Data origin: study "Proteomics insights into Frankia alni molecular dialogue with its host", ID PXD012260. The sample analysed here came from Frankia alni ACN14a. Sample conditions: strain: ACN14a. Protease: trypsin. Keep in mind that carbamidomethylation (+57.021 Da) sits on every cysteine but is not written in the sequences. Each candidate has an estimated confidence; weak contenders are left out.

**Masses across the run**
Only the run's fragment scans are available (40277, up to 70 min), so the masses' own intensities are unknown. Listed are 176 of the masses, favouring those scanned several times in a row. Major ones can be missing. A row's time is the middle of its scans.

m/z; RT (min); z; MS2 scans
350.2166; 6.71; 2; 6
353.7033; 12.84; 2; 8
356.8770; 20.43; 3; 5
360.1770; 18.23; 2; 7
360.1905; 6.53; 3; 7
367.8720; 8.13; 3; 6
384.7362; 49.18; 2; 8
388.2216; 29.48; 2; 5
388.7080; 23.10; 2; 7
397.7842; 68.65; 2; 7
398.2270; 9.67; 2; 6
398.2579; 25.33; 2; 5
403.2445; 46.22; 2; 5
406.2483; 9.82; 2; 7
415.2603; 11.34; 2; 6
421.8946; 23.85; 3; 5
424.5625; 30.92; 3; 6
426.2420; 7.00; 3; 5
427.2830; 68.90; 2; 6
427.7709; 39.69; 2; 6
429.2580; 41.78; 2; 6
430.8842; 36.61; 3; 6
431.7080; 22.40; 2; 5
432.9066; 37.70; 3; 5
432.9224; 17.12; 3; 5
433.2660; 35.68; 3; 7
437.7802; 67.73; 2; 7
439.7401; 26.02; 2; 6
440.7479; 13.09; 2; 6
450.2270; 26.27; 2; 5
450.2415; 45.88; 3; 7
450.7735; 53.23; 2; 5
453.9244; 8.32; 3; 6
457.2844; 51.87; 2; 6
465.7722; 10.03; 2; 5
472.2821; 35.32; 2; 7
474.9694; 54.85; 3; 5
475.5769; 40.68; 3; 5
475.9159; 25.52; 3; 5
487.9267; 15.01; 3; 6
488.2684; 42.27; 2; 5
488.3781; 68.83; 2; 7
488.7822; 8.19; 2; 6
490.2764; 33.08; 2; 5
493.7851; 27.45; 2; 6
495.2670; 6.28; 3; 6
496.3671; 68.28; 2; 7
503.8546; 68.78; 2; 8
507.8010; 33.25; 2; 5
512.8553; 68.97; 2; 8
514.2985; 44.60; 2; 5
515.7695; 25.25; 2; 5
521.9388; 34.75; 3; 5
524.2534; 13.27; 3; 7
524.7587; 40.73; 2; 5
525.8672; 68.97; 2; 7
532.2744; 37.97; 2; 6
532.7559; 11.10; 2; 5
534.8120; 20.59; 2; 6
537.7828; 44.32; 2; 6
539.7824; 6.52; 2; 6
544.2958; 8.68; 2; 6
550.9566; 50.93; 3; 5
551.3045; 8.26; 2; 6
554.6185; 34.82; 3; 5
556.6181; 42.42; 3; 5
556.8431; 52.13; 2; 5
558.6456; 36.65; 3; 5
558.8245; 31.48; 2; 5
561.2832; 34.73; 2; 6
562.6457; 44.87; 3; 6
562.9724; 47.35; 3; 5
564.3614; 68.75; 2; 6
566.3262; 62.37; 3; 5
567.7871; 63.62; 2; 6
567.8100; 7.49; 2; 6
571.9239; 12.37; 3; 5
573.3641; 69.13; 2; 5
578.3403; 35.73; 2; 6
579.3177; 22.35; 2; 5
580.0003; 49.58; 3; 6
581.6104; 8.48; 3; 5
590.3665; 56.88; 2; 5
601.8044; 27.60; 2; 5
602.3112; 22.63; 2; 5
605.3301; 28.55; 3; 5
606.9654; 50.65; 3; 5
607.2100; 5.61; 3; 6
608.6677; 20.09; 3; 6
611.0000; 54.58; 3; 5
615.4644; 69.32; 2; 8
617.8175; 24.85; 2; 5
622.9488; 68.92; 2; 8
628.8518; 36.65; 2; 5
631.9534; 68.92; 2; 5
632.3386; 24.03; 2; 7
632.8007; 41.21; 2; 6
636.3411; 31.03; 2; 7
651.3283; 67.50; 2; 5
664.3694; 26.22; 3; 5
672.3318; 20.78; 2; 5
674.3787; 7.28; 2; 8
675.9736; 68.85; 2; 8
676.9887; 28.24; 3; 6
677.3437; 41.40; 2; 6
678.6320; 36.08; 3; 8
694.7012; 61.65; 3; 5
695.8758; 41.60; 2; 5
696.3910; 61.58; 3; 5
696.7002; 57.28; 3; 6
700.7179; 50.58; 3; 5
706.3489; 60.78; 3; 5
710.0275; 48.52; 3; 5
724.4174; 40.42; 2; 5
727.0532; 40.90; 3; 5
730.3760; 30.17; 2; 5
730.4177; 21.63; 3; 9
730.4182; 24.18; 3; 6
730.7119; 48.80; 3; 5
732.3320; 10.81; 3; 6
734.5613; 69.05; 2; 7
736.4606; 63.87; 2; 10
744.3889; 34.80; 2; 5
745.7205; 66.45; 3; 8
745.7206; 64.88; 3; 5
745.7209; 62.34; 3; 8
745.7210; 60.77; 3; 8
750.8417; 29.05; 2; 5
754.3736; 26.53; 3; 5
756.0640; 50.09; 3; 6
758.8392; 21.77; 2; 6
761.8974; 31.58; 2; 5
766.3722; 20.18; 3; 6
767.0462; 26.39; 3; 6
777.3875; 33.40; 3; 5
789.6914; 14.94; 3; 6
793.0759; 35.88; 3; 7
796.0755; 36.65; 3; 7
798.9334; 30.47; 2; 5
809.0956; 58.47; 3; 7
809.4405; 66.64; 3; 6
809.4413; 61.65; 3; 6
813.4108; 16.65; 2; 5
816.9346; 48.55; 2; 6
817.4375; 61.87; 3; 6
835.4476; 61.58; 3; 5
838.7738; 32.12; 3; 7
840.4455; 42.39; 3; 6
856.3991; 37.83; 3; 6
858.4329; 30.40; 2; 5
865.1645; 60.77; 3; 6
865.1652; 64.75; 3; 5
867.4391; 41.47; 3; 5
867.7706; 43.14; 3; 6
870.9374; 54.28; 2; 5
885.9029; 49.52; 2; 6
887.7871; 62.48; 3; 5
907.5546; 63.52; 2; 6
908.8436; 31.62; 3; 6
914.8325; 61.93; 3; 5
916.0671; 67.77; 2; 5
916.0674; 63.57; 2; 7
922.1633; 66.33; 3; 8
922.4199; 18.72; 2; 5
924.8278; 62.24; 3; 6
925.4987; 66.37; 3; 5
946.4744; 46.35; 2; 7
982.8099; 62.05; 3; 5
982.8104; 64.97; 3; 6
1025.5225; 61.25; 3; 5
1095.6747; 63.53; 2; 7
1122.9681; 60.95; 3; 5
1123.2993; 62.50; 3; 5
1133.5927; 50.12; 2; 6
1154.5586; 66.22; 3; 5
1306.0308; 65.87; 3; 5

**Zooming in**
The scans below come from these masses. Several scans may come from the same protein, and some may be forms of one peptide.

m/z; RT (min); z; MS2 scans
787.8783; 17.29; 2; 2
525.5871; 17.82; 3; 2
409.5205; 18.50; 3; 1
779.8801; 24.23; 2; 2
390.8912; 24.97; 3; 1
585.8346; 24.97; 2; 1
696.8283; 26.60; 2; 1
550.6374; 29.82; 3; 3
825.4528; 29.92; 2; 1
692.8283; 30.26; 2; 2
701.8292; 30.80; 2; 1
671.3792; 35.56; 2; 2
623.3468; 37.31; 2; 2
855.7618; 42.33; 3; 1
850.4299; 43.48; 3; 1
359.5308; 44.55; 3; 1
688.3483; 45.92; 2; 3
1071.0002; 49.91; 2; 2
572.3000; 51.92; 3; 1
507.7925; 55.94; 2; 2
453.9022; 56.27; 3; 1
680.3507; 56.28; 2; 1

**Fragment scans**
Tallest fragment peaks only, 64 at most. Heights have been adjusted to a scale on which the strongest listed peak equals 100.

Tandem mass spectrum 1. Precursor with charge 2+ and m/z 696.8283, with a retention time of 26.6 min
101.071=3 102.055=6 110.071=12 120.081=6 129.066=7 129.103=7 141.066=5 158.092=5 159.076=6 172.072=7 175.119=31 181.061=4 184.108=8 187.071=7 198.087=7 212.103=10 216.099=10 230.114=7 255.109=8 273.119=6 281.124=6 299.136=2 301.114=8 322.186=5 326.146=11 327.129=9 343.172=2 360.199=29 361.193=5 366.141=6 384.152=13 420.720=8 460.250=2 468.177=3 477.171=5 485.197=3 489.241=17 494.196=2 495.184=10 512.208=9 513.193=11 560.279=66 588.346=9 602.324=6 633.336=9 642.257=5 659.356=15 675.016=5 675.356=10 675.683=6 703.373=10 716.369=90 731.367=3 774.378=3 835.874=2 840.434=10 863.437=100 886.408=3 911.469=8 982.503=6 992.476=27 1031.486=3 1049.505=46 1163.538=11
Interpreted peaks: 101.071 -> a2 | 102.055 -> imm. E | 120.081 -> imm. F | 129.066 -> b2 | 141.066 -> int GT-H2O | 158.092 -> y1-NH3 | 159.076 -> int GT | 172.072 -> int NG | 175.119 -> y1 | 187.071 -> int GE | 198.087 -> int TN-H2O | 212.103 -> b3-H2O | 216.099 -> int TN | 230.114 -> b3 | 255.109 -> int GTN-H2O | 273.119 -> int GTN | 301.114 -> int NGE | 326.146 -> b4-H2O | 327.129 -> b4-NH3 | 343.172 -> y3-NH3 | 360.199 -> y3 | 384.152 -> b5-NH3 | 489.241 -> y4 | 512.208 -> b6-H2O | 513.193 -> b6-NH3 | 560.279 -> y5 | 716.369 -> y7 | 863.437 -> y8 | 886.408 -> b10-H2O | 992.476 -> y9 | 1031.486 -> y10-H2O | 1049.505 -> y10 | 1163.538 -> y11
Best candidate: AGTNGEFGVAEGQR
ID confidence: confident
From: LytR family Transcriptional regulator (FRAAL5686, Q0RDZ7)
Probably mixed in: TRASM[Oxidation]TAEQLAAHDATLQR (3+, m/z 696.35): 588.346 -> y5 | 703.373 -> y6 | 840.434 -> y7 | 911.469 -> y8 | 982.503 -> y9

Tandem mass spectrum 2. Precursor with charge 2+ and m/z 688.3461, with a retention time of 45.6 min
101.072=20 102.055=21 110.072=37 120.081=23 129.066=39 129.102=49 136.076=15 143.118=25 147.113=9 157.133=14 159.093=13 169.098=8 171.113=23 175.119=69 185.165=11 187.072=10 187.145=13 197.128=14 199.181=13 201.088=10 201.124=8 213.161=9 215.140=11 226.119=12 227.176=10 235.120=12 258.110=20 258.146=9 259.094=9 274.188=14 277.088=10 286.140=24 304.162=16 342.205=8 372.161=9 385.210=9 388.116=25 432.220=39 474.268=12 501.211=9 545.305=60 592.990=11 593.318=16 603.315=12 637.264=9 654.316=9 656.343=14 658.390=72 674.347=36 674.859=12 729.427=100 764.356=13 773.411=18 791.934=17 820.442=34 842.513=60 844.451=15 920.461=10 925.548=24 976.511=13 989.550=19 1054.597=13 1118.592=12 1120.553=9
Interpreted peaks: 101.072 -> a2 | 102.055 -> imm. E | 129.066 -> b2 | 175.119 -> y1 | 258.110 -> b3 | 304.162 -> y2 | 432.220 -> y3 | 545.305 -> y4 | 658.390 -> y5 | 729.427 -> y6 | 842.513 -> y7 | 925.548 -> y8-CH4SO | 989.550 -> y8 | 1054.597 -> y9-CH4SO | 1118.592 -> y9
Best candidate: GAEEM[Oxidation]LALLQER
ID confidence: confident
From: Probable allantoicase (alc, Q0RQQ6)

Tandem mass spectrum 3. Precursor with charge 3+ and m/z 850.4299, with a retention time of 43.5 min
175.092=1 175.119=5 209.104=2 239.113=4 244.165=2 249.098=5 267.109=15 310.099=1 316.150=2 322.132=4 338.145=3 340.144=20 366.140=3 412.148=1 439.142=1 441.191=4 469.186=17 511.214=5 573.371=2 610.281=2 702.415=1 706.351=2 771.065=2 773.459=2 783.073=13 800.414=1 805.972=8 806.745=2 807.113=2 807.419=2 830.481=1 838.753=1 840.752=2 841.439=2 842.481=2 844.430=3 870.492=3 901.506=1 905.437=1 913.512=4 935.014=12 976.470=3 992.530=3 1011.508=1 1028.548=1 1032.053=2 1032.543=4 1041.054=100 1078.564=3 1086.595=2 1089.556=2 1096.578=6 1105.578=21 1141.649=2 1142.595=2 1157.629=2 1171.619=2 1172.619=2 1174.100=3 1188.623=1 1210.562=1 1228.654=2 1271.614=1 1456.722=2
Interpreted peaks: 175.092 -> a2 | 175.119 -> y1 | 209.104 -> int AH | 239.113 -> int HE-CO | 249.098 -> int HE-H2O | 267.109 -> int HE | 322.132 -> b3-H2O | 338.145 -> int AHE | 340.144 -> b3 | 441.191 -> a4 | 469.186 -> b4 | 573.371 -> y5 | 702.415 -> y6 | 773.459 -> y7 | 783.073 -> y21+++ | 805.972 -> y15++ | 844.430 -> parent-H2O+++ | 870.492 -> y16++ | 901.506 -> y8 | 935.014 -> y17++ | 992.530 -> y18++ | 1032.053 -> y19-H2O++ | 1032.543 -> y19-NH3++ | 1041.054 -> y19++ | 1086.595 -> y10 | 1096.578 -> y20-H2O++ | 1105.578 -> y20++ | 1157.629 -> y11 | 1174.100 -> y21++ | 1228.654 -> y12
Best candidate: MAHEPDEELRIAAGQQAEITALR
ID confidence: confident
From: Probable allantoicase (alc, Q0RQQ6)

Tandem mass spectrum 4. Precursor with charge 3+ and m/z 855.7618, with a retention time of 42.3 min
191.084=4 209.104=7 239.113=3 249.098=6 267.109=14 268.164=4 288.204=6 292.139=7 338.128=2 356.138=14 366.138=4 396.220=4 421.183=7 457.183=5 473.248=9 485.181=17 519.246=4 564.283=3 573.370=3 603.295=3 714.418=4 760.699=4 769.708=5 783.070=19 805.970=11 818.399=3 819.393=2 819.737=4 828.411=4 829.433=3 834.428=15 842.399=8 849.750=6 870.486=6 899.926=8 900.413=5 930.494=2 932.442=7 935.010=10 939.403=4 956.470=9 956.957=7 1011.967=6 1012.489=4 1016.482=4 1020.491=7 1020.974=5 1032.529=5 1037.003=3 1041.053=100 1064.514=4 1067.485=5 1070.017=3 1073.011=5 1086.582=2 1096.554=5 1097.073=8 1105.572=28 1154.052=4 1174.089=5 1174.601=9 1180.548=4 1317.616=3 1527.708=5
Relative to scan 3, the neutral mass is about 16.00 Da heavier. The peaks in common include that scan's y10, y15++, y16++, y17++, y19++, y20++, y21++ and y21+++. Moved by the same mass: scan 3's b3 to 356.138, b4 to 485.181.
Interpreted peaks: 191.084 -> a2 | 209.104 -> int AH | 239.113 -> int HE-CO | 249.098 -> int HE-H2O | 267.109 -> int HE | 288.204 -> y2 | 292.139 -> b3-CH4SO | 338.128 -> b3-H2O | 356.138 -> b3 | 421.183 -> b4-CH4SO | 457.183 -> a4 | 485.181 -> b4 | 573.370 -> y5 | 783.070 -> y21+++ | 805.970 -> y15++ | 834.428 -> parent-CH4SO+++ | 849.750 -> parent-H2O+++ | 870.486 -> y16++ | 932.442 -> b17++ | 935.010 -> y17++ | 1032.529 -> y19-NH3++ | 1041.053 -> y19++ | 1086.582 -> y10 | 1096.554 -> y20-H2O++ | 1105.572 -> y20++ | 1174.089 -> y21++ | 1174.601 -> y21++ 13C
Best candidate: M[Oxidation]AHEPDEELRIAAGQQAEITALR
ID confidence: fairly confident
From: Probable allantoicase (alc, Q0RQQ6)

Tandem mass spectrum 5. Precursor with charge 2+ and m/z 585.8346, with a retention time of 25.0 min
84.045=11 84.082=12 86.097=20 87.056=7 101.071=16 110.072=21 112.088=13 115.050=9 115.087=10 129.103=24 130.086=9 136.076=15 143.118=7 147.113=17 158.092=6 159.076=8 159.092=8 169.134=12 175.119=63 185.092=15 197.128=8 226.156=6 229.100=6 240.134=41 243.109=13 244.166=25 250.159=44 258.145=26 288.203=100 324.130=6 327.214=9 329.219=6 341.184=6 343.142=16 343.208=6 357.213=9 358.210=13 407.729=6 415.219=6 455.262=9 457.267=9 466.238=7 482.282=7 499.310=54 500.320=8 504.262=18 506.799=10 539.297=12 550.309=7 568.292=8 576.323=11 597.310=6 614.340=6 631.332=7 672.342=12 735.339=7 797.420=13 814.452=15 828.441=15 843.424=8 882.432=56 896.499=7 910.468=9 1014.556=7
Interpreted peaks: 86.097 -> imm. L/I | 112.088 -> imm. R-NH3 | 158.092 -> y1-NH3 | 159.076 -> b2 | 175.119 -> y1 | 240.134 -> b3-H2O | 258.145 -> b3 | 329.219 -> a4 | 357.213 -> b4 | 407.729 -> y7++ | 415.219 -> int VSLD | 457.267 -> y8++ | 482.282 -> y4-NH3 | 499.310 -> y4 | 506.799 -> y9++ | 550.309 -> y10++ | 597.310 -> y5-NH3 | 614.340 -> y5 | 797.420 -> y7-NH3 | 814.452 -> y7 | 896.499 -> y8-NH3
Best candidate: ASVVSLDAPRR
ID confidence: confident
From: Probable allantoicase (alc, Q0RQQ6)

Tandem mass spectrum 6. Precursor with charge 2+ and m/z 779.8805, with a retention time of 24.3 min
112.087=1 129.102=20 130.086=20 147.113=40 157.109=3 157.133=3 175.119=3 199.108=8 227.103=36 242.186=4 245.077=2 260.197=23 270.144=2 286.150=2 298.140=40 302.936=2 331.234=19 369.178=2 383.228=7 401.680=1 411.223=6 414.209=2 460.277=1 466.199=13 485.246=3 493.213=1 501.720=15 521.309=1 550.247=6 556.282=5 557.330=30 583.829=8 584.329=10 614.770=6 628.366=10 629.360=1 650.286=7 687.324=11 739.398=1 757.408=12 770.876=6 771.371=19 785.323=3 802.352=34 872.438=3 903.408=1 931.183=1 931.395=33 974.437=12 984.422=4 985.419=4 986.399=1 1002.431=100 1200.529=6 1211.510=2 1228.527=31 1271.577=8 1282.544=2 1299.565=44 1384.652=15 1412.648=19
Interpreted peaks: 112.087 -> imm. R-NH3 | 129.102 -> y1-H2O | 130.086 -> y1-NH3 | 147.113 -> y1 | 199.108 -> int PE-CO | 227.103 -> int PE | 242.186 -> y2-H2O | 245.077 -> int DE | 260.197 -> y2 | 286.150 -> b2 | 298.140 -> int EAP | 331.234 -> y3 | 369.178 -> int APEA | 401.680 -> b7++ | 411.223 -> int PEAI | 414.209 -> b3 | 460.277 -> y4 | 466.199 -> b8++ | 485.246 -> b4 | 501.720 -> b9++ | 550.247 -> b10++ | 556.282 -> b5 | 557.330 -> y5 | 614.770 -> b11++ | 628.366 -> y6 | 650.286 -> b12++ | 687.324 -> b6 | 739.398 -> y7-H2O | 757.408 -> y7 | 770.876 -> parent-H2O++ | 771.371 -> parent-NH3++ | 785.323 -> b7-NH3 | 802.352 -> b7 | 872.438 -> y8 | 931.395 -> b8 | 974.437 -> a9 | 984.422 -> b9-H2O | 985.419 -> b9-H2O 13C | 1002.431 -> b9 | 1200.529 -> a11 | 1211.510 -> b11-NH3 | 1228.527 -> b11 | 1271.577 -> a12 | 1282.544 -> b12-NH3 | 1299.565 -> b12 | 1384.652 -> y13-H2O | 1412.648 -> b13
Best candidate: REQAAMDEAPEAIK
ID confidence: confident
From: Probable allantoicase (alc, Q0RQQ6)

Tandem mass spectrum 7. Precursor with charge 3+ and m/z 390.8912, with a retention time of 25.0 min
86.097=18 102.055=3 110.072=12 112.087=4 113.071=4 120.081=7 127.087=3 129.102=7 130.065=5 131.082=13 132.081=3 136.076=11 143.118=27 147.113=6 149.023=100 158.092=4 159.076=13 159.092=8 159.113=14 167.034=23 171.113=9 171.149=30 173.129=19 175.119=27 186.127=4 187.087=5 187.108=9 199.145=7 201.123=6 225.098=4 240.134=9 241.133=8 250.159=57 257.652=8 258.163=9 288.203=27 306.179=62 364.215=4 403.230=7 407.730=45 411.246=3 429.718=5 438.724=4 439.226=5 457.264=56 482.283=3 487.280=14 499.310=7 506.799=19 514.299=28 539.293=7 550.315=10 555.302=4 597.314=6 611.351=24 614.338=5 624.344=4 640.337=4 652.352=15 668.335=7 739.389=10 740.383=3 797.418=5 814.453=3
The same neutral mass as scan 5, in a different charge state and at about the same time. Shared peaks include scan 5's y1, y4, y5, y7, y7++, y8++, y9++ and y10++.
Interpreted peaks: 86.097 -> imm. L/I | 112.087 -> imm. R-NH3 | 131.082 -> a2 | 158.092 -> y1-NH3 | 159.076 -> b2 | 175.119 -> y1 | 240.134 -> b3-H2O | 250.159 -> y4++ | 364.215 -> y6++ | 407.730 -> y7++ | 411.246 -> y3-NH3 | 457.264 -> y8++ | 482.283 -> y4-NH3 | 499.310 -> y4 | 506.799 -> y9++ | 550.315 -> y10++ | 597.314 -> y5-NH3 | 614.338 -> y5 | 814.453 -> y7
Best candidate: ASVVSLDAPRR
ID confidence: confident
From: Probable allantoicase (alc, Q0RQQ6)

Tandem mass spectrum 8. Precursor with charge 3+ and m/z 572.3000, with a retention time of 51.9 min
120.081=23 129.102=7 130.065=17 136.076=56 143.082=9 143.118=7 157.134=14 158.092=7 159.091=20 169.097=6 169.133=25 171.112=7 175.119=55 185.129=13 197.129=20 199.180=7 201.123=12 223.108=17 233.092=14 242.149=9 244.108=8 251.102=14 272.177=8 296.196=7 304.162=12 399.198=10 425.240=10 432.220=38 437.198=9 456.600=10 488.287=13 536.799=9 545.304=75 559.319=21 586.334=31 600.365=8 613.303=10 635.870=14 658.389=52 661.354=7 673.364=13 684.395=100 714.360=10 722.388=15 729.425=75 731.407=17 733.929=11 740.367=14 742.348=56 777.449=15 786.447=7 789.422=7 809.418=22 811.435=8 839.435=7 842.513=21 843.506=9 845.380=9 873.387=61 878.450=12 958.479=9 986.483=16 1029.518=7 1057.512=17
Against scan 2, this peptide measures about 339.20 Da heavier. Recurring here: scan 2's y1, y2, y3, y4, y5, y6 and y7.
Interpreted peaks: 143.082 -> b2 | 157.134 -> int LA-CO | 158.092 -> y1-NH3 | 175.119 -> y1 | 185.129 -> int LA | 242.149 -> int LQ | 304.162 -> y2 | 432.220 -> y3 | 437.198 -> b9++ | 545.304 -> y4 | 613.303 -> b7 | 658.389 -> y5 | 729.425 -> y6 | 742.348 -> b8 | 842.513 -> y7 | 873.387 -> b9 | 1029.518 -> a11 | 1057.512 -> b11
Best candidate: AAGRGAEEMLALLQER
ID confidence: confident
From: Probable allantoicase (alc, Q0RQQ6)

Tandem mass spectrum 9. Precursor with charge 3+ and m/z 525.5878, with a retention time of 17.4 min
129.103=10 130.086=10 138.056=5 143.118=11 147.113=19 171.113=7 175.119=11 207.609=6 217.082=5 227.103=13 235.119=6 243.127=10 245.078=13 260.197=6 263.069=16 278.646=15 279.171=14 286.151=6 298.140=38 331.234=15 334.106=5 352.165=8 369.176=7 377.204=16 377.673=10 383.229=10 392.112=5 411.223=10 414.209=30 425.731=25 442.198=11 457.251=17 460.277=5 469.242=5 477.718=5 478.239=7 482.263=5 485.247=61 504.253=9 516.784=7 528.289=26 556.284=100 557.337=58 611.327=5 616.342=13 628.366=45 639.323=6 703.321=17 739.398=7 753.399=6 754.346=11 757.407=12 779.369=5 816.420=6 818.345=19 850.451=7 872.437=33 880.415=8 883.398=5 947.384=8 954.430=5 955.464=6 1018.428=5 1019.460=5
Compared with scan 6, the neutral mass is about 16.00 Da heavier. Shared peaks include that scan's b5, y1, y2, y3, y4, y6, y7 and y8. Shifted by that mass: that scan's b6 to 703.321, b7 to 818.345, b8 to 947.384, b9 to 1018.428.
Interpreted peaks: 129.103 -> y1-H2O | 130.086 -> y1-NH3 | 147.113 -> y1 | 207.609 -> b3++ | 217.082 -> int DE-CO | 227.103 -> int PE | 243.127 -> b4++ | 245.078 -> int DE | 260.197 -> y2 | 263.069 -> int M[Oxidation]D | 278.646 -> b5++ | 279.171 -> y5++ | 286.151 -> b2 | 298.140 -> int EAP | 331.234 -> y3 | 334.106 -> int AM[Oxidation]D | 352.165 -> b6++ | 369.176 -> int APEA | 392.112 -> int M[Oxidation]DE | 411.223 -> int PEAI | 414.209 -> b3 | 457.251 -> a4 | 460.277 -> y4 | 485.247 -> b4 | 504.253 -> parent-CH4SO+++ | 528.289 -> a5 | 556.284 -> b5 | 628.366 -> y6 | 639.323 -> b6-CH4SO | 703.321 -> b6 | 739.398 -> y7-H2O | 754.346 -> b7-CH4SO | 757.407 -> y7 | 818.345 -> b7 | 872.437 -> y8 | 883.398 -> b8-CH4SO | 947.384 -> b8 | 954.430 -> b9-CH4SO | 1018.428 -> b9
Best candidate: REQAAM[Oxidation]DEAPEAIK
ID confidence: confident
From: Probable allantoicase (alc, Q0RQQ6)

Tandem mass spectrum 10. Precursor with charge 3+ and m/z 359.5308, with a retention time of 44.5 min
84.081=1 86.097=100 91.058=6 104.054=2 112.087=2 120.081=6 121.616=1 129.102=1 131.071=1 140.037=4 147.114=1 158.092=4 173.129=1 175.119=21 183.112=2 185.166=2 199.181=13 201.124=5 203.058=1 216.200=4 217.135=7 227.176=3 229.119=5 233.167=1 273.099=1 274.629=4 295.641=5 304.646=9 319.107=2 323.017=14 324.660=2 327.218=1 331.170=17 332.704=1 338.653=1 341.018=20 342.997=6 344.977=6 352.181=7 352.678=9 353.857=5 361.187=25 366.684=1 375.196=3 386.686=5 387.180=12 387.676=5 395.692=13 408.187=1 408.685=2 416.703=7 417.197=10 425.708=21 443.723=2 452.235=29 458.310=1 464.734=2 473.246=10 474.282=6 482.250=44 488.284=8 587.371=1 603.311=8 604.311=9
Interpreted peaks: none made
Best candidate: no reliable match

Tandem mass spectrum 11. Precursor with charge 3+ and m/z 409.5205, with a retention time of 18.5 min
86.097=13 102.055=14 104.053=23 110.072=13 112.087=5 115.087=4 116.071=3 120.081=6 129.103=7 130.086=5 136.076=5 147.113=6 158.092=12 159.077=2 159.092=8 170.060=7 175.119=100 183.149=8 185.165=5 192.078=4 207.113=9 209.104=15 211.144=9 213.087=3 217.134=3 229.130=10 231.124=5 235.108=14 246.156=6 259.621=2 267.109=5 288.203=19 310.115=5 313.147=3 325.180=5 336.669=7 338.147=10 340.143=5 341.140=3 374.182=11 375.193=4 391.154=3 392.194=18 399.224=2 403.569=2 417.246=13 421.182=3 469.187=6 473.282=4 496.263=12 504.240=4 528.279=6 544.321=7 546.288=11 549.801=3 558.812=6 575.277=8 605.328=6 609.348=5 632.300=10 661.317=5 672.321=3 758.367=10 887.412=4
Relative to scan 3, this peptide measures about 1322.73 Da lighter. The peaks in common include scan 3's b3, b4 and y1.
Interpreted peaks: 86.097 -> imm. L/I | 102.055 -> imm. E | 104.053 -> imm. M | 110.072 -> imm. H | 112.087 -> imm. R-NH3 | 158.092 -> y1-NH3 | 175.119 -> y1 | 209.104 -> int AH | 213.087 -> int PD | 267.109 -> int HE | 288.203 -> y2 | 338.147 -> int AHE | 340.143 -> b3 | 341.140 -> b6++ | 417.246 -> y3 | 469.187 -> b4 | 528.279 -> y4-H2O | 546.288 -> y4 | 661.317 -> y5 | 758.367 -> y6 | 887.412 -> y7
Best candidate: MAHEPDEELR
ID confidence: confident
From: Probable allantoicase (alc, Q0RQQ6)

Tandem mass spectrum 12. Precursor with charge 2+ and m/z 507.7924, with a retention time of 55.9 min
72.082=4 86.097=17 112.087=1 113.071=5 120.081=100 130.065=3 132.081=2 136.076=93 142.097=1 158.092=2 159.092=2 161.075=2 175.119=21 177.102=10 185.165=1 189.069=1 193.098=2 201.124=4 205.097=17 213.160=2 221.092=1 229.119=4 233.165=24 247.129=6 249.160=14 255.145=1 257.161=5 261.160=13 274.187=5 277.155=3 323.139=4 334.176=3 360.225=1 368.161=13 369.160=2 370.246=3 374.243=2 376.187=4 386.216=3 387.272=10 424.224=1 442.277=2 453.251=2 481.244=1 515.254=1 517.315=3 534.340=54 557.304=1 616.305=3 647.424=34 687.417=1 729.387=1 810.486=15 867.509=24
Interpreted peaks: 72.082 -> imm. V | 86.097 -> imm. L/I | 112.087 -> imm. R-NH3 | 120.081 -> imm. F | 136.076 -> imm. Y | 158.092 -> y1-NH3 | 175.119 -> y1 | 177.102 -> a2 | 185.165 -> int LV-CO | 193.098 -> int GY-CO | 205.097 -> b2 | 213.160 -> int LV | 221.092 -> int GY | 233.165 -> int IF-CO | 249.160 -> int YI-CO | 257.161 -> y2-NH3 | 261.160 -> int IF | 274.187 -> y2 | 277.155 -> int YI | 334.176 -> int GYI | 368.161 -> b3 | 370.246 -> y3-NH3 | 374.243 -> int IFL | 387.272 -> y3 | 424.224 -> int YIF | 453.251 -> a4 | 481.244 -> b4 | 517.315 -> y4-NH3 | 534.340 -> y4 | 647.424 -> y5 | 810.486 -> y6 | 867.509 -> y7
Best candidate: FGYIFLVR
ID confidence: confident
From: Probable allantoicase (alc, Q0RQQ6)

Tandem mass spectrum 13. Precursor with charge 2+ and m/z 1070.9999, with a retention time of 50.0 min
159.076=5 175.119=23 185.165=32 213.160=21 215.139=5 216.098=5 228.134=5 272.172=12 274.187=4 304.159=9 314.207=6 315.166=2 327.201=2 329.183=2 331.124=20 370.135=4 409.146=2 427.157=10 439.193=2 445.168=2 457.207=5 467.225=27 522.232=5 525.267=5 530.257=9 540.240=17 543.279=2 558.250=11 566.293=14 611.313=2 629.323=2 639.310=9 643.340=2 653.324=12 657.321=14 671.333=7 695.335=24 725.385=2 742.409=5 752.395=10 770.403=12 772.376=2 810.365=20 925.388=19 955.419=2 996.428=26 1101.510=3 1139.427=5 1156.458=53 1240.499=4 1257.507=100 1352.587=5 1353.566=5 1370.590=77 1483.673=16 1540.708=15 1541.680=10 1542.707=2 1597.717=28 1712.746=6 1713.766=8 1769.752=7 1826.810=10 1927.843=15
Interpreted peaks: none made
Best candidate: unidentified

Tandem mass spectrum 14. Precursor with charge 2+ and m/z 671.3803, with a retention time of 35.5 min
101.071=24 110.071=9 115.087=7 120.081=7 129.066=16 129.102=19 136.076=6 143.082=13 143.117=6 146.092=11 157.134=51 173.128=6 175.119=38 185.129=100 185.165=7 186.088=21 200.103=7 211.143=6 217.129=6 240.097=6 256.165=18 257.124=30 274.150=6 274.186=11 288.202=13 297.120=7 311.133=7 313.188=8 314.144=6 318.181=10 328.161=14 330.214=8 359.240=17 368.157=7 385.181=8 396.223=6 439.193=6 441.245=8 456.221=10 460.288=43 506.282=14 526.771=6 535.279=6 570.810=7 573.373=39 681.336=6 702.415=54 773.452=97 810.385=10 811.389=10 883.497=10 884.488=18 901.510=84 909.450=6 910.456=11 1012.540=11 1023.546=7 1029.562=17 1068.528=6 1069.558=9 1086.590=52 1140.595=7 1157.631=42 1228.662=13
Compared with scan 3, the neutral mass is about 1207.52 Da lighter. Shared peaks include that scan's y1, y5, y6, y7, y8, y10, y11 and y12.
Interpreted peaks: 101.071 -> imm. Q | 115.087 -> int AA-CO | 129.066 -> int AG | 143.082 -> int AA | 157.134 -> a2 | 175.119 -> y1 | 185.129 -> b2 | 186.088 -> int GQ | 200.103 -> int QA | 256.165 -> b3 | 257.124 -> int QQ | 288.202 -> y2 | 313.188 -> b4 | 314.144 -> int GQQ | 328.161 -> int QQA | 359.240 -> y3 | 385.181 -> int AGQQ | 441.245 -> b5 | 460.288 -> y4 | 506.282 -> y9-H2O++ | 573.373 -> y5 | 702.415 -> y6 | 773.452 -> y7 | 883.497 -> y8-H2O | 884.488 -> y8-NH3 | 901.510 -> y8 | 1012.540 -> y9-NH3 | 1029.562 -> y9 | 1069.558 -> y10-NH3 | 1086.590 -> y10 | 1140.595 -> y11-NH3 | 1157.631 -> y11 | 1228.662 -> y12
Best candidate: IAAGQQAEITALR
ID confidence: confident
From: Probable allantoicase (alc, Q0RQQ6)

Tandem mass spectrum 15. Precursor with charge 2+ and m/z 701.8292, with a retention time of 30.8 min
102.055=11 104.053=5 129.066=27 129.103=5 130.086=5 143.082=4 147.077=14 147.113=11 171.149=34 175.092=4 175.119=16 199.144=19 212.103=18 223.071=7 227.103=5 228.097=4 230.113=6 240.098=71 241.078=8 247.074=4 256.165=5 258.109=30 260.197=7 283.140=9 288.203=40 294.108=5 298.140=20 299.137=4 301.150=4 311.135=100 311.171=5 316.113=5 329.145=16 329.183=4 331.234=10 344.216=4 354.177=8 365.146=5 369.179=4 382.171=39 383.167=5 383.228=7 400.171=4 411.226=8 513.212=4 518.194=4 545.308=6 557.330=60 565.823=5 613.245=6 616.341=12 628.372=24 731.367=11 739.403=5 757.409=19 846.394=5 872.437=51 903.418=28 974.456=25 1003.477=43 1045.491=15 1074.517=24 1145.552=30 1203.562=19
Against scan 6, the neutral mass is about 156.10 Da lighter. Shared peaks include scan 6's y1, y2, y3, y5, y6, y7 and y8. Moved by the same mass: scan 6's b3 to 258.109 (b2 here), b4 to 329.145 (b3 here).
Interpreted peaks: 102.055 -> a1 | 104.053 -> imm. M | 129.103 -> y1-H2O | 130.086 -> y1-NH3 | 143.082 -> int AA | 147.113 -> y1 | 227.103 -> int PE | 230.113 -> a2 | 240.098 -> b2-H2O | 247.074 -> int MD | 258.109 -> b2 | 260.197 -> y2 | 298.140 -> int EAP | 301.150 -> a3 | 311.135 -> b3-H2O | 316.113 -> int DEA | 329.145 -> b3 | 331.234 -> y3 | 369.179 -> int APEA | 382.171 -> b4-H2O | 411.226 -> int PEAI | 513.212 -> b5-H2O | 557.330 -> y5 | 628.372 -> y6 | 739.403 -> y7-H2O | 757.409 -> y7 | 872.437 -> y8 | 1003.477 -> y9 | 1074.517 -> y10 | 1145.552 -> y11
Best candidate: EQAAMDEAPEAIK
ID confidence: confident
From: Probable allantoicase (alc, Q0RQQ6)
Probably mixed in: VVGTAAGDDAAADLR (2+, m/z 701.35): 175.119 -> y1 | 199.144 -> b2 | 256.165 -> b3 | 288.203 -> y2 | 545.308 -> y5 | 616.341 -> y6 | 731.367 -> y7 | 846.394 -> y8 | 903.418 -> y9 | 974.456 -> y10 | 1045.491 -> y11 | 1203.562 -> y13

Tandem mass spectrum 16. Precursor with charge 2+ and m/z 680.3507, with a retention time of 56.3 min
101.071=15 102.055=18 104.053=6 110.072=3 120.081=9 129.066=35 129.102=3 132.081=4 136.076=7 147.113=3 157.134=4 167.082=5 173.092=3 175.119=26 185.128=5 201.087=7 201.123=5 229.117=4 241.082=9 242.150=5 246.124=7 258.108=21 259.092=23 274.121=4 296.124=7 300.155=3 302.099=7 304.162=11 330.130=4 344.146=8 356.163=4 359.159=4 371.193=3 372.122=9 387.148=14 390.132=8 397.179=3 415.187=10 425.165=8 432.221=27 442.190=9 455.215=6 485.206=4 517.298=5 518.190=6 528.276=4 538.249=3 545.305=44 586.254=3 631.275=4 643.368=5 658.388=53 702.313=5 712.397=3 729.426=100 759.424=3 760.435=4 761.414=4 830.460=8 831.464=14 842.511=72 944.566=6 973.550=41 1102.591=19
Compared with scan 2, this peptide measures about 15.99 Da lighter. The peaks in common include that scan's b3, y1, y2, y3, y4, y5, y6 and y7. Moved by the same mass: that scan's y8 to 973.550, y9 to 1102.591.
Interpreted peaks: 101.071 -> a2 | 102.055 -> imm. E | 104.053 -> imm. M | 129.066 -> b2 | 157.134 -> int LA-CO | 173.092 -> int AE-CO | 175.119 -> y1 | 185.128 -> int LA | 201.087 -> int AE | 241.082 -> int EE-H2O | 242.150 -> int LQ | 258.108 -> b3 | 259.092 -> int EE | 304.162 -> y2 | 330.130 -> int AEE | 359.159 -> a4 | 371.193 -> int LQE | 372.122 -> int EEM-H2O | 387.148 -> b4 | 390.132 -> int EEM | 432.221 -> y3 | 518.190 -> b5 | 528.276 -> y4-NH3 | 545.305 -> y4 | 631.275 -> b6 | 658.388 -> y5 | 702.313 -> b7 | 712.397 -> y6-NH3 | 729.426 -> y6 | 842.511 -> y7 | 973.550 -> y8 | 1102.591 -> y9
Best candidate: GAEEMLALLQER
ID confidence: confident
From: Probable allantoicase (alc, Q0RQQ6)
Probably mixed in: IDDALAELGELAK (2+, m/z 679.36): 147.113 -> y1 | 229.117 -> b2 | 344.146 -> b3 | 517.298 -> y5 | 759.424 -> y7 | 830.460 -> y8

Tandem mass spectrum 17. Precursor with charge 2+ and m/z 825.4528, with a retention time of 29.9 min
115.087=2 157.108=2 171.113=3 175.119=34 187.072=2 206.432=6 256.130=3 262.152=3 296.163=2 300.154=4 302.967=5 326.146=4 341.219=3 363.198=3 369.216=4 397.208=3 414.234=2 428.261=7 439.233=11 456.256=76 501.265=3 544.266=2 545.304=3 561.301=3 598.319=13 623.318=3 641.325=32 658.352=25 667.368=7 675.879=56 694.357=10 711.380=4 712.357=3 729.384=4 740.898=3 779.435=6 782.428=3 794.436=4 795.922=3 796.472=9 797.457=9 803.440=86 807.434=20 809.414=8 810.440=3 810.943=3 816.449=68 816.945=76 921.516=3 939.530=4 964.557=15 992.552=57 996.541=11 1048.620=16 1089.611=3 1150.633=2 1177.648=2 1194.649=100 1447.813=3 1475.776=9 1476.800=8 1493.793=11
Interpreted peaks: 157.108 -> y1-H2O | 171.113 -> b2 | 175.119 -> y1 | 187.072 -> int GE | 256.130 -> int PTG | 262.152 -> y2 | 296.163 -> int PPT | 300.154 -> b3 | 363.198 -> y3 | 369.216 -> int PTGI | 397.208 -> int PPTT | 428.261 -> a4 | 439.233 -> b4-NH3 | 456.256 -> b4 | 544.266 -> y5-NH3 | 545.304 -> b11++ | 561.301 -> y5 | 641.325 -> y6-NH3 | 658.352 -> y6 | 667.368 -> y13-NH3++ | 675.879 -> y13++ | 694.357 -> b7-NH3 | 711.380 -> b7 | 712.357 -> y7-NH3 | 729.384 -> y7 | 807.434 -> b8-NH3 | 809.414 -> y8-NH3 | 816.449 -> parent-H2O++ | 816.945 -> parent-NH3++ | 921.516 -> b9 | 939.530 -> y9 | 964.557 -> a10 | 992.552 -> b10 | 996.541 -> y10 | 1089.611 -> b11 | 1194.649 -> y12 | 1475.776 -> b15
Best candidate: IGERPTGIPAPPTTSR
ID confidence: confident
From: Probable allantoicase (alc, Q0RQQ6)

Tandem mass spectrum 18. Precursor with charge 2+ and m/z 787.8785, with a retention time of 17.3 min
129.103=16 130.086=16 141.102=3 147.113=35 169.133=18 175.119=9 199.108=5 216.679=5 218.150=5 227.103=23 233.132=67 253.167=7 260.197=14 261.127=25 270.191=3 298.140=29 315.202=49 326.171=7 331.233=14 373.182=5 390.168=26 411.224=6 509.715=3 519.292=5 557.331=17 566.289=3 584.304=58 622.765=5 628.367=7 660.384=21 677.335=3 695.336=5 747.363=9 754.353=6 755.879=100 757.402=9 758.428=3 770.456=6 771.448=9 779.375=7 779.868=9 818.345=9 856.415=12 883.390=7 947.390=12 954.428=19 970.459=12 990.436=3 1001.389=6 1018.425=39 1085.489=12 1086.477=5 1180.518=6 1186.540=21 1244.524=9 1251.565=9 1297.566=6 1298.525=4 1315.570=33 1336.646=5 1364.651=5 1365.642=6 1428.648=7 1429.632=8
Same neutral mass as scan 9, in a different charge state and at about the same time. Recurring here: scan 9's b7, b8, b9, y1, y2, y3, y6 and y7.
Interpreted peaks: 129.103 -> y1-H2O | 130.086 -> y1-NH3 | 147.113 -> y1 | 260.197 -> y2 | 298.140 -> int EAP | 331.233 -> y3 | 411.224 -> int PEAI | 509.715 -> b9++ | 557.331 -> y5 | 622.765 -> b11++ | 628.367 -> y6 | 754.353 -> b7-CH4SO | 755.879 -> parent-CH4SO++ | 757.402 -> y7 | 818.345 -> b7 | 883.390 -> b8-CH4SO | 947.390 -> b8 | 954.428 -> b9-CH4SO | 990.436 -> a9 | 1001.389 -> b9-NH3 | 1018.425 -> b9 | 1180.518 -> b11-CH4SO | 1244.524 -> b11 | 1251.565 -> b12-CH4SO | 1298.525 -> b12-NH3 | 1315.570 -> b12 | 1364.651 -> b13-CH4SO | 1428.648 -> b13
Best candidate: REQAAM[Oxidation]DEAPEAIK
ID confidence: fairly confident
From: Probable allantoicase (alc, Q0RQQ6)
Probably mixed in: M[Oxidation]IETDNGSQPGDPAK (2+, m/z 788.35): 218.150 -> y2 | 261.127 -> b2 | 315.202 -> y3 | 390.168 -> b3 | 584.304 -> y6 | 856.415 -> y9 | 970.459 -> y10 | 1085.489 -> y11 | 1186.540 -> y12

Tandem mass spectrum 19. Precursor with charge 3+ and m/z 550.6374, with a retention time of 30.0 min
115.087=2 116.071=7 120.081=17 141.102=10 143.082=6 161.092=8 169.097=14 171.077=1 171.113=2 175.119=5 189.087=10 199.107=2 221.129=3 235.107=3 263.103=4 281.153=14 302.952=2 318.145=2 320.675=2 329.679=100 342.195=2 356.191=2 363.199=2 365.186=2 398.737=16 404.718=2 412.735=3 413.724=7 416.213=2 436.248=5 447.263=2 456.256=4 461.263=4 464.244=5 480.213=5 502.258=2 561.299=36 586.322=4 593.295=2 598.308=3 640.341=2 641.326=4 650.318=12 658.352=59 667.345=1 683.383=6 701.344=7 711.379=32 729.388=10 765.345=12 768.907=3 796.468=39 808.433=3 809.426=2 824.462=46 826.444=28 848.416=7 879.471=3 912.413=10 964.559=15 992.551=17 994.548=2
Same neutral mass as scan 17, in a different charge state and at about the same time. The peaks in common include that scan's b4, b7, b10, y1, y3, y5, y6 and y7.
Interpreted peaks: 141.102 -> int PA-CO | 161.092 -> int TS-CO | 169.097 -> int PA | 171.077 -> int TS-H2O | 171.113 -> b2 | 175.119 -> y1 | 189.087 -> int TS | 199.107 -> int PT | 281.153 -> y5++ | 320.675 -> y6-H2O++ | 329.679 -> y6++ | 356.191 -> b7++ | 363.199 -> y3 | 404.718 -> y8-H2O++ | 412.735 -> b8++ | 413.724 -> y8++ | 456.256 -> b4 | 461.263 -> b9++ | 464.244 -> y4 | 561.299 -> y5 | 640.341 -> y6-H2O | 641.326 -> y6-NH3 | 658.352 -> y6 | 683.383 -> a7 | 711.379 -> b7 | 729.388 -> y7 | 768.907 -> y15++ | 796.468 -> a8 | 808.433 -> y8-H2O | 824.462 -> b8 | 826.444 -> y8 | 964.559 -> a10 | 992.551 -> b10
Best candidate: IGERPTGIPAPPTTSR
ID confidence: confident
From: Probable allantoicase (alc, Q0RQQ6)

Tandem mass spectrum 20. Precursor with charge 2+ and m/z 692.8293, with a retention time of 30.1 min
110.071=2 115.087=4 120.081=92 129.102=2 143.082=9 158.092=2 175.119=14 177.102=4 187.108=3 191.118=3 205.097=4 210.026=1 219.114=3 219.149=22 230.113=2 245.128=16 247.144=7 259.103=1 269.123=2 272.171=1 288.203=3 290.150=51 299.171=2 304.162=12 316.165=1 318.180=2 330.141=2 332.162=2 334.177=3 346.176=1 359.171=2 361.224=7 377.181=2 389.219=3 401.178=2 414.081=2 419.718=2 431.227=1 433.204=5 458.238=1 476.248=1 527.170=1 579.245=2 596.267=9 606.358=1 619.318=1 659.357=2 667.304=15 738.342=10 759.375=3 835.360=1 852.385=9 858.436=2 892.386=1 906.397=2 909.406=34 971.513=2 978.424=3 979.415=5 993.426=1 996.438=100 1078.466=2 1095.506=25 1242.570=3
Interpreted peaks: 115.087 -> a2 | 120.081 -> imm. F | 143.082 -> b2 | 158.092 -> y1-NH3 | 175.119 -> y1 | 187.108 -> int VS | 191.118 -> int AF-CO | 219.114 -> int AF | 219.149 -> int FV-CO | 247.144 -> int FV | 259.103 -> int SGN | 290.150 -> b3 | 304.162 -> y2 | 316.165 -> int FVS-H2O | 318.180 -> int AFV | 330.141 -> int SGNA | 334.177 -> int FVS | 361.224 -> a4 | 389.219 -> b4 | 433.204 -> y3 | 458.238 -> b5-H2O | 476.248 -> b5 | 579.245 -> y4-NH3 | 596.267 -> y4 | 667.304 -> y5 | 738.342 -> y6 | 835.360 -> y7-NH3 | 852.385 -> y7 | 892.386 -> y8-NH3 | 909.406 -> y8 | 978.424 -> y9-H2O | 979.415 -> y9-NH3 | 996.438 -> y9 | 1095.506 -> y10 | 1242.570 -> y11
Best candidate: AAFVSGNAAYEER
ID confidence: confident
From: Probable allantoicase (alc, Q0RQQ6)

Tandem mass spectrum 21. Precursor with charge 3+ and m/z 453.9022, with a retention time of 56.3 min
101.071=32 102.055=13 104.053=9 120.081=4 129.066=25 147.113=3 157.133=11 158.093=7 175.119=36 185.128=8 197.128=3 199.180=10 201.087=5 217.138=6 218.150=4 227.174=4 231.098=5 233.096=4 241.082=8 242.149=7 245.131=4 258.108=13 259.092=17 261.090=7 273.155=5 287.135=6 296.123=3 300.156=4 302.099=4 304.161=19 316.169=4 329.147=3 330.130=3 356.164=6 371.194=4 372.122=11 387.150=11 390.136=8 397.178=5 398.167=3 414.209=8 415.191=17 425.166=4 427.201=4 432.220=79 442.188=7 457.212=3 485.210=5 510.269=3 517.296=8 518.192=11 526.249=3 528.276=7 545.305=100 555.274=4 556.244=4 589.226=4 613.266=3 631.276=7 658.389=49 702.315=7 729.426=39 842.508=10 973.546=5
Same neutral mass as scan 16, at another charge and at about the same time. Recurring here: scan 16's y1, y2, y3, y4, y5, y6, y7 and y8.
Interpreted peaks: 101.071 -> a2 | 102.055 -> imm. E | 104.053 -> imm. M | 129.066 -> b2 | 157.133 -> int LA-CO | 158.093 -> y1-NH3 | 175.119 -> y1 | 185.128 -> int LA | 199.180 -> int LL-CO | 201.087 -> int AE | 217.138 -> int ML-CO | 227.174 -> int LL | 231.098 -> int EE-CO | 233.096 -> int EM-CO | 241.082 -> int EE-H2O | 242.149 -> int LQ | 245.131 -> int ML | 258.108 -> b3 | 259.092 -> int EE | 261.090 -> int EM | 273.155 -> y4++ | 287.135 -> y2-NH3 | 304.161 -> y2 | 316.169 -> int MLA | 330.130 -> int AEE | 371.194 -> int LQE | 372.122 -> int EEM-H2O | 387.150 -> b4 | 390.136 -> int EEM | 414.209 -> y3-H2O | 415.191 -> y3-NH3 | 432.220 -> y3 | 518.192 -> b5 | 528.276 -> y4-NH3 | 545.305 -> y4 | 613.266 -> b6-H2O | 631.276 -> b6 | 658.389 -> y5 | 702.315 -> b7 | 729.426 -> y6 | 842.508 -> y7 | 973.546 -> y8
Best candidate: GAEEMLALLQER
ID confidence: confident
From: Probable allantoicase (alc, Q0RQQ6)

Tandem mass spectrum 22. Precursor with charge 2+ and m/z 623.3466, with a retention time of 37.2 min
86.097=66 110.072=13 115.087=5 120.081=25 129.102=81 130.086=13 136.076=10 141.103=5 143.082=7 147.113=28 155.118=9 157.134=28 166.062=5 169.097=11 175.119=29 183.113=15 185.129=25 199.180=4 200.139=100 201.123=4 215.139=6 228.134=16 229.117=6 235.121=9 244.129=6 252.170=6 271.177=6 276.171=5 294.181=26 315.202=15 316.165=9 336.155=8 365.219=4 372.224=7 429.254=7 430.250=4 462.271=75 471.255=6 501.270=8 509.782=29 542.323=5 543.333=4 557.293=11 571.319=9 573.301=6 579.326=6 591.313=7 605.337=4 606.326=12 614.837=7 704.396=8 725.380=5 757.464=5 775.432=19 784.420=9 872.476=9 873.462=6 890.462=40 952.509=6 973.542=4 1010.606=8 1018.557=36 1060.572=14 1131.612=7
Interpreted peaks: 86.097 -> imm. L/I | 129.102 -> y1-H2O | 130.086 -> y1-NH3 | 147.113 -> y1 | 157.134 -> a2 | 185.129 -> b2 | 200.139 -> y2-H2O | 201.123 -> y2-NH3 | 315.202 -> y3 | 557.293 -> y11-NH3++
Best candidate: IASTDTLLNPAK isolated at M+2
ID confidence: tentative
Runners-up: IASTDTLLN[Deamidated]PAK isolated at M+1, doubtful
The 1 Da shift has two readings: isotope or deamidation.
From: LytR family Transcriptional regulator (FRAAL5686, Q0RDZ7), if the peptide is right

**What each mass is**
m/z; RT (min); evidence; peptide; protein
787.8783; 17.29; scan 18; REQAAM[Oxidation]DEAPEAIK; alc
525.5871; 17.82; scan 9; REQAAM[Oxidation]DEAPEAIK; alc
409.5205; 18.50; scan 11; MAHEPDEELR; alc
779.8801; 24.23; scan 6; REQAAMDEAPEAIK; alc
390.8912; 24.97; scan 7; ASVVSLDAPRR; alc
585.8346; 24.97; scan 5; ASVVSLDAPRR; alc
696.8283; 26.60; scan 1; AGTNGEFGVAEGQR; LytR family Transcriptional regulator (Q0RDZ7)
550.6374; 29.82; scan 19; IGERPTGIPAPPTTSR; alc
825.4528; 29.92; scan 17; IGERPTGIPAPPTTSR; alc
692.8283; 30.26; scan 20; AAFVSGNAAYEER; alc
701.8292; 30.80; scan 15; EQAAMDEAPEAIK; alc
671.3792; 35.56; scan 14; IAAGQQAEITALR; alc
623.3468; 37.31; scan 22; IASTDTLLNPAK isolated at M+2 (uncertain); LytR family Transcriptional regulator (Q0RDZ7), if the peptide is right
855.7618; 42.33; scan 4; M[Oxidation]AHEPDEELRIAAGQQAEITALR; alc
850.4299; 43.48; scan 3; MAHEPDEELRIAAGQQAEITALR; alc
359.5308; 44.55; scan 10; unknown; -
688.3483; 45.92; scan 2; GAEEM[Oxidation]LALLQER; alc
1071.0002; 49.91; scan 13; unknown; -
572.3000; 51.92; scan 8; AAGRGAEEMLALLQER; alc
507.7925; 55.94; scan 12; FGYIFLVR; alc
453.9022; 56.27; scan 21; GAEEMLALLQER; alc
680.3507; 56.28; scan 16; GAEEMLALLQER; alc

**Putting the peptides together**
- Scans 2, 3, 4, 5, 6, 7, 8, 9, 11, 12, 14, 15, 16, 17, 18, 19, 20 and 21: 11 peptides of Probable allantoicase (alc, Q0RQQ6). These scans cover residues 422-521 of its 529 residues.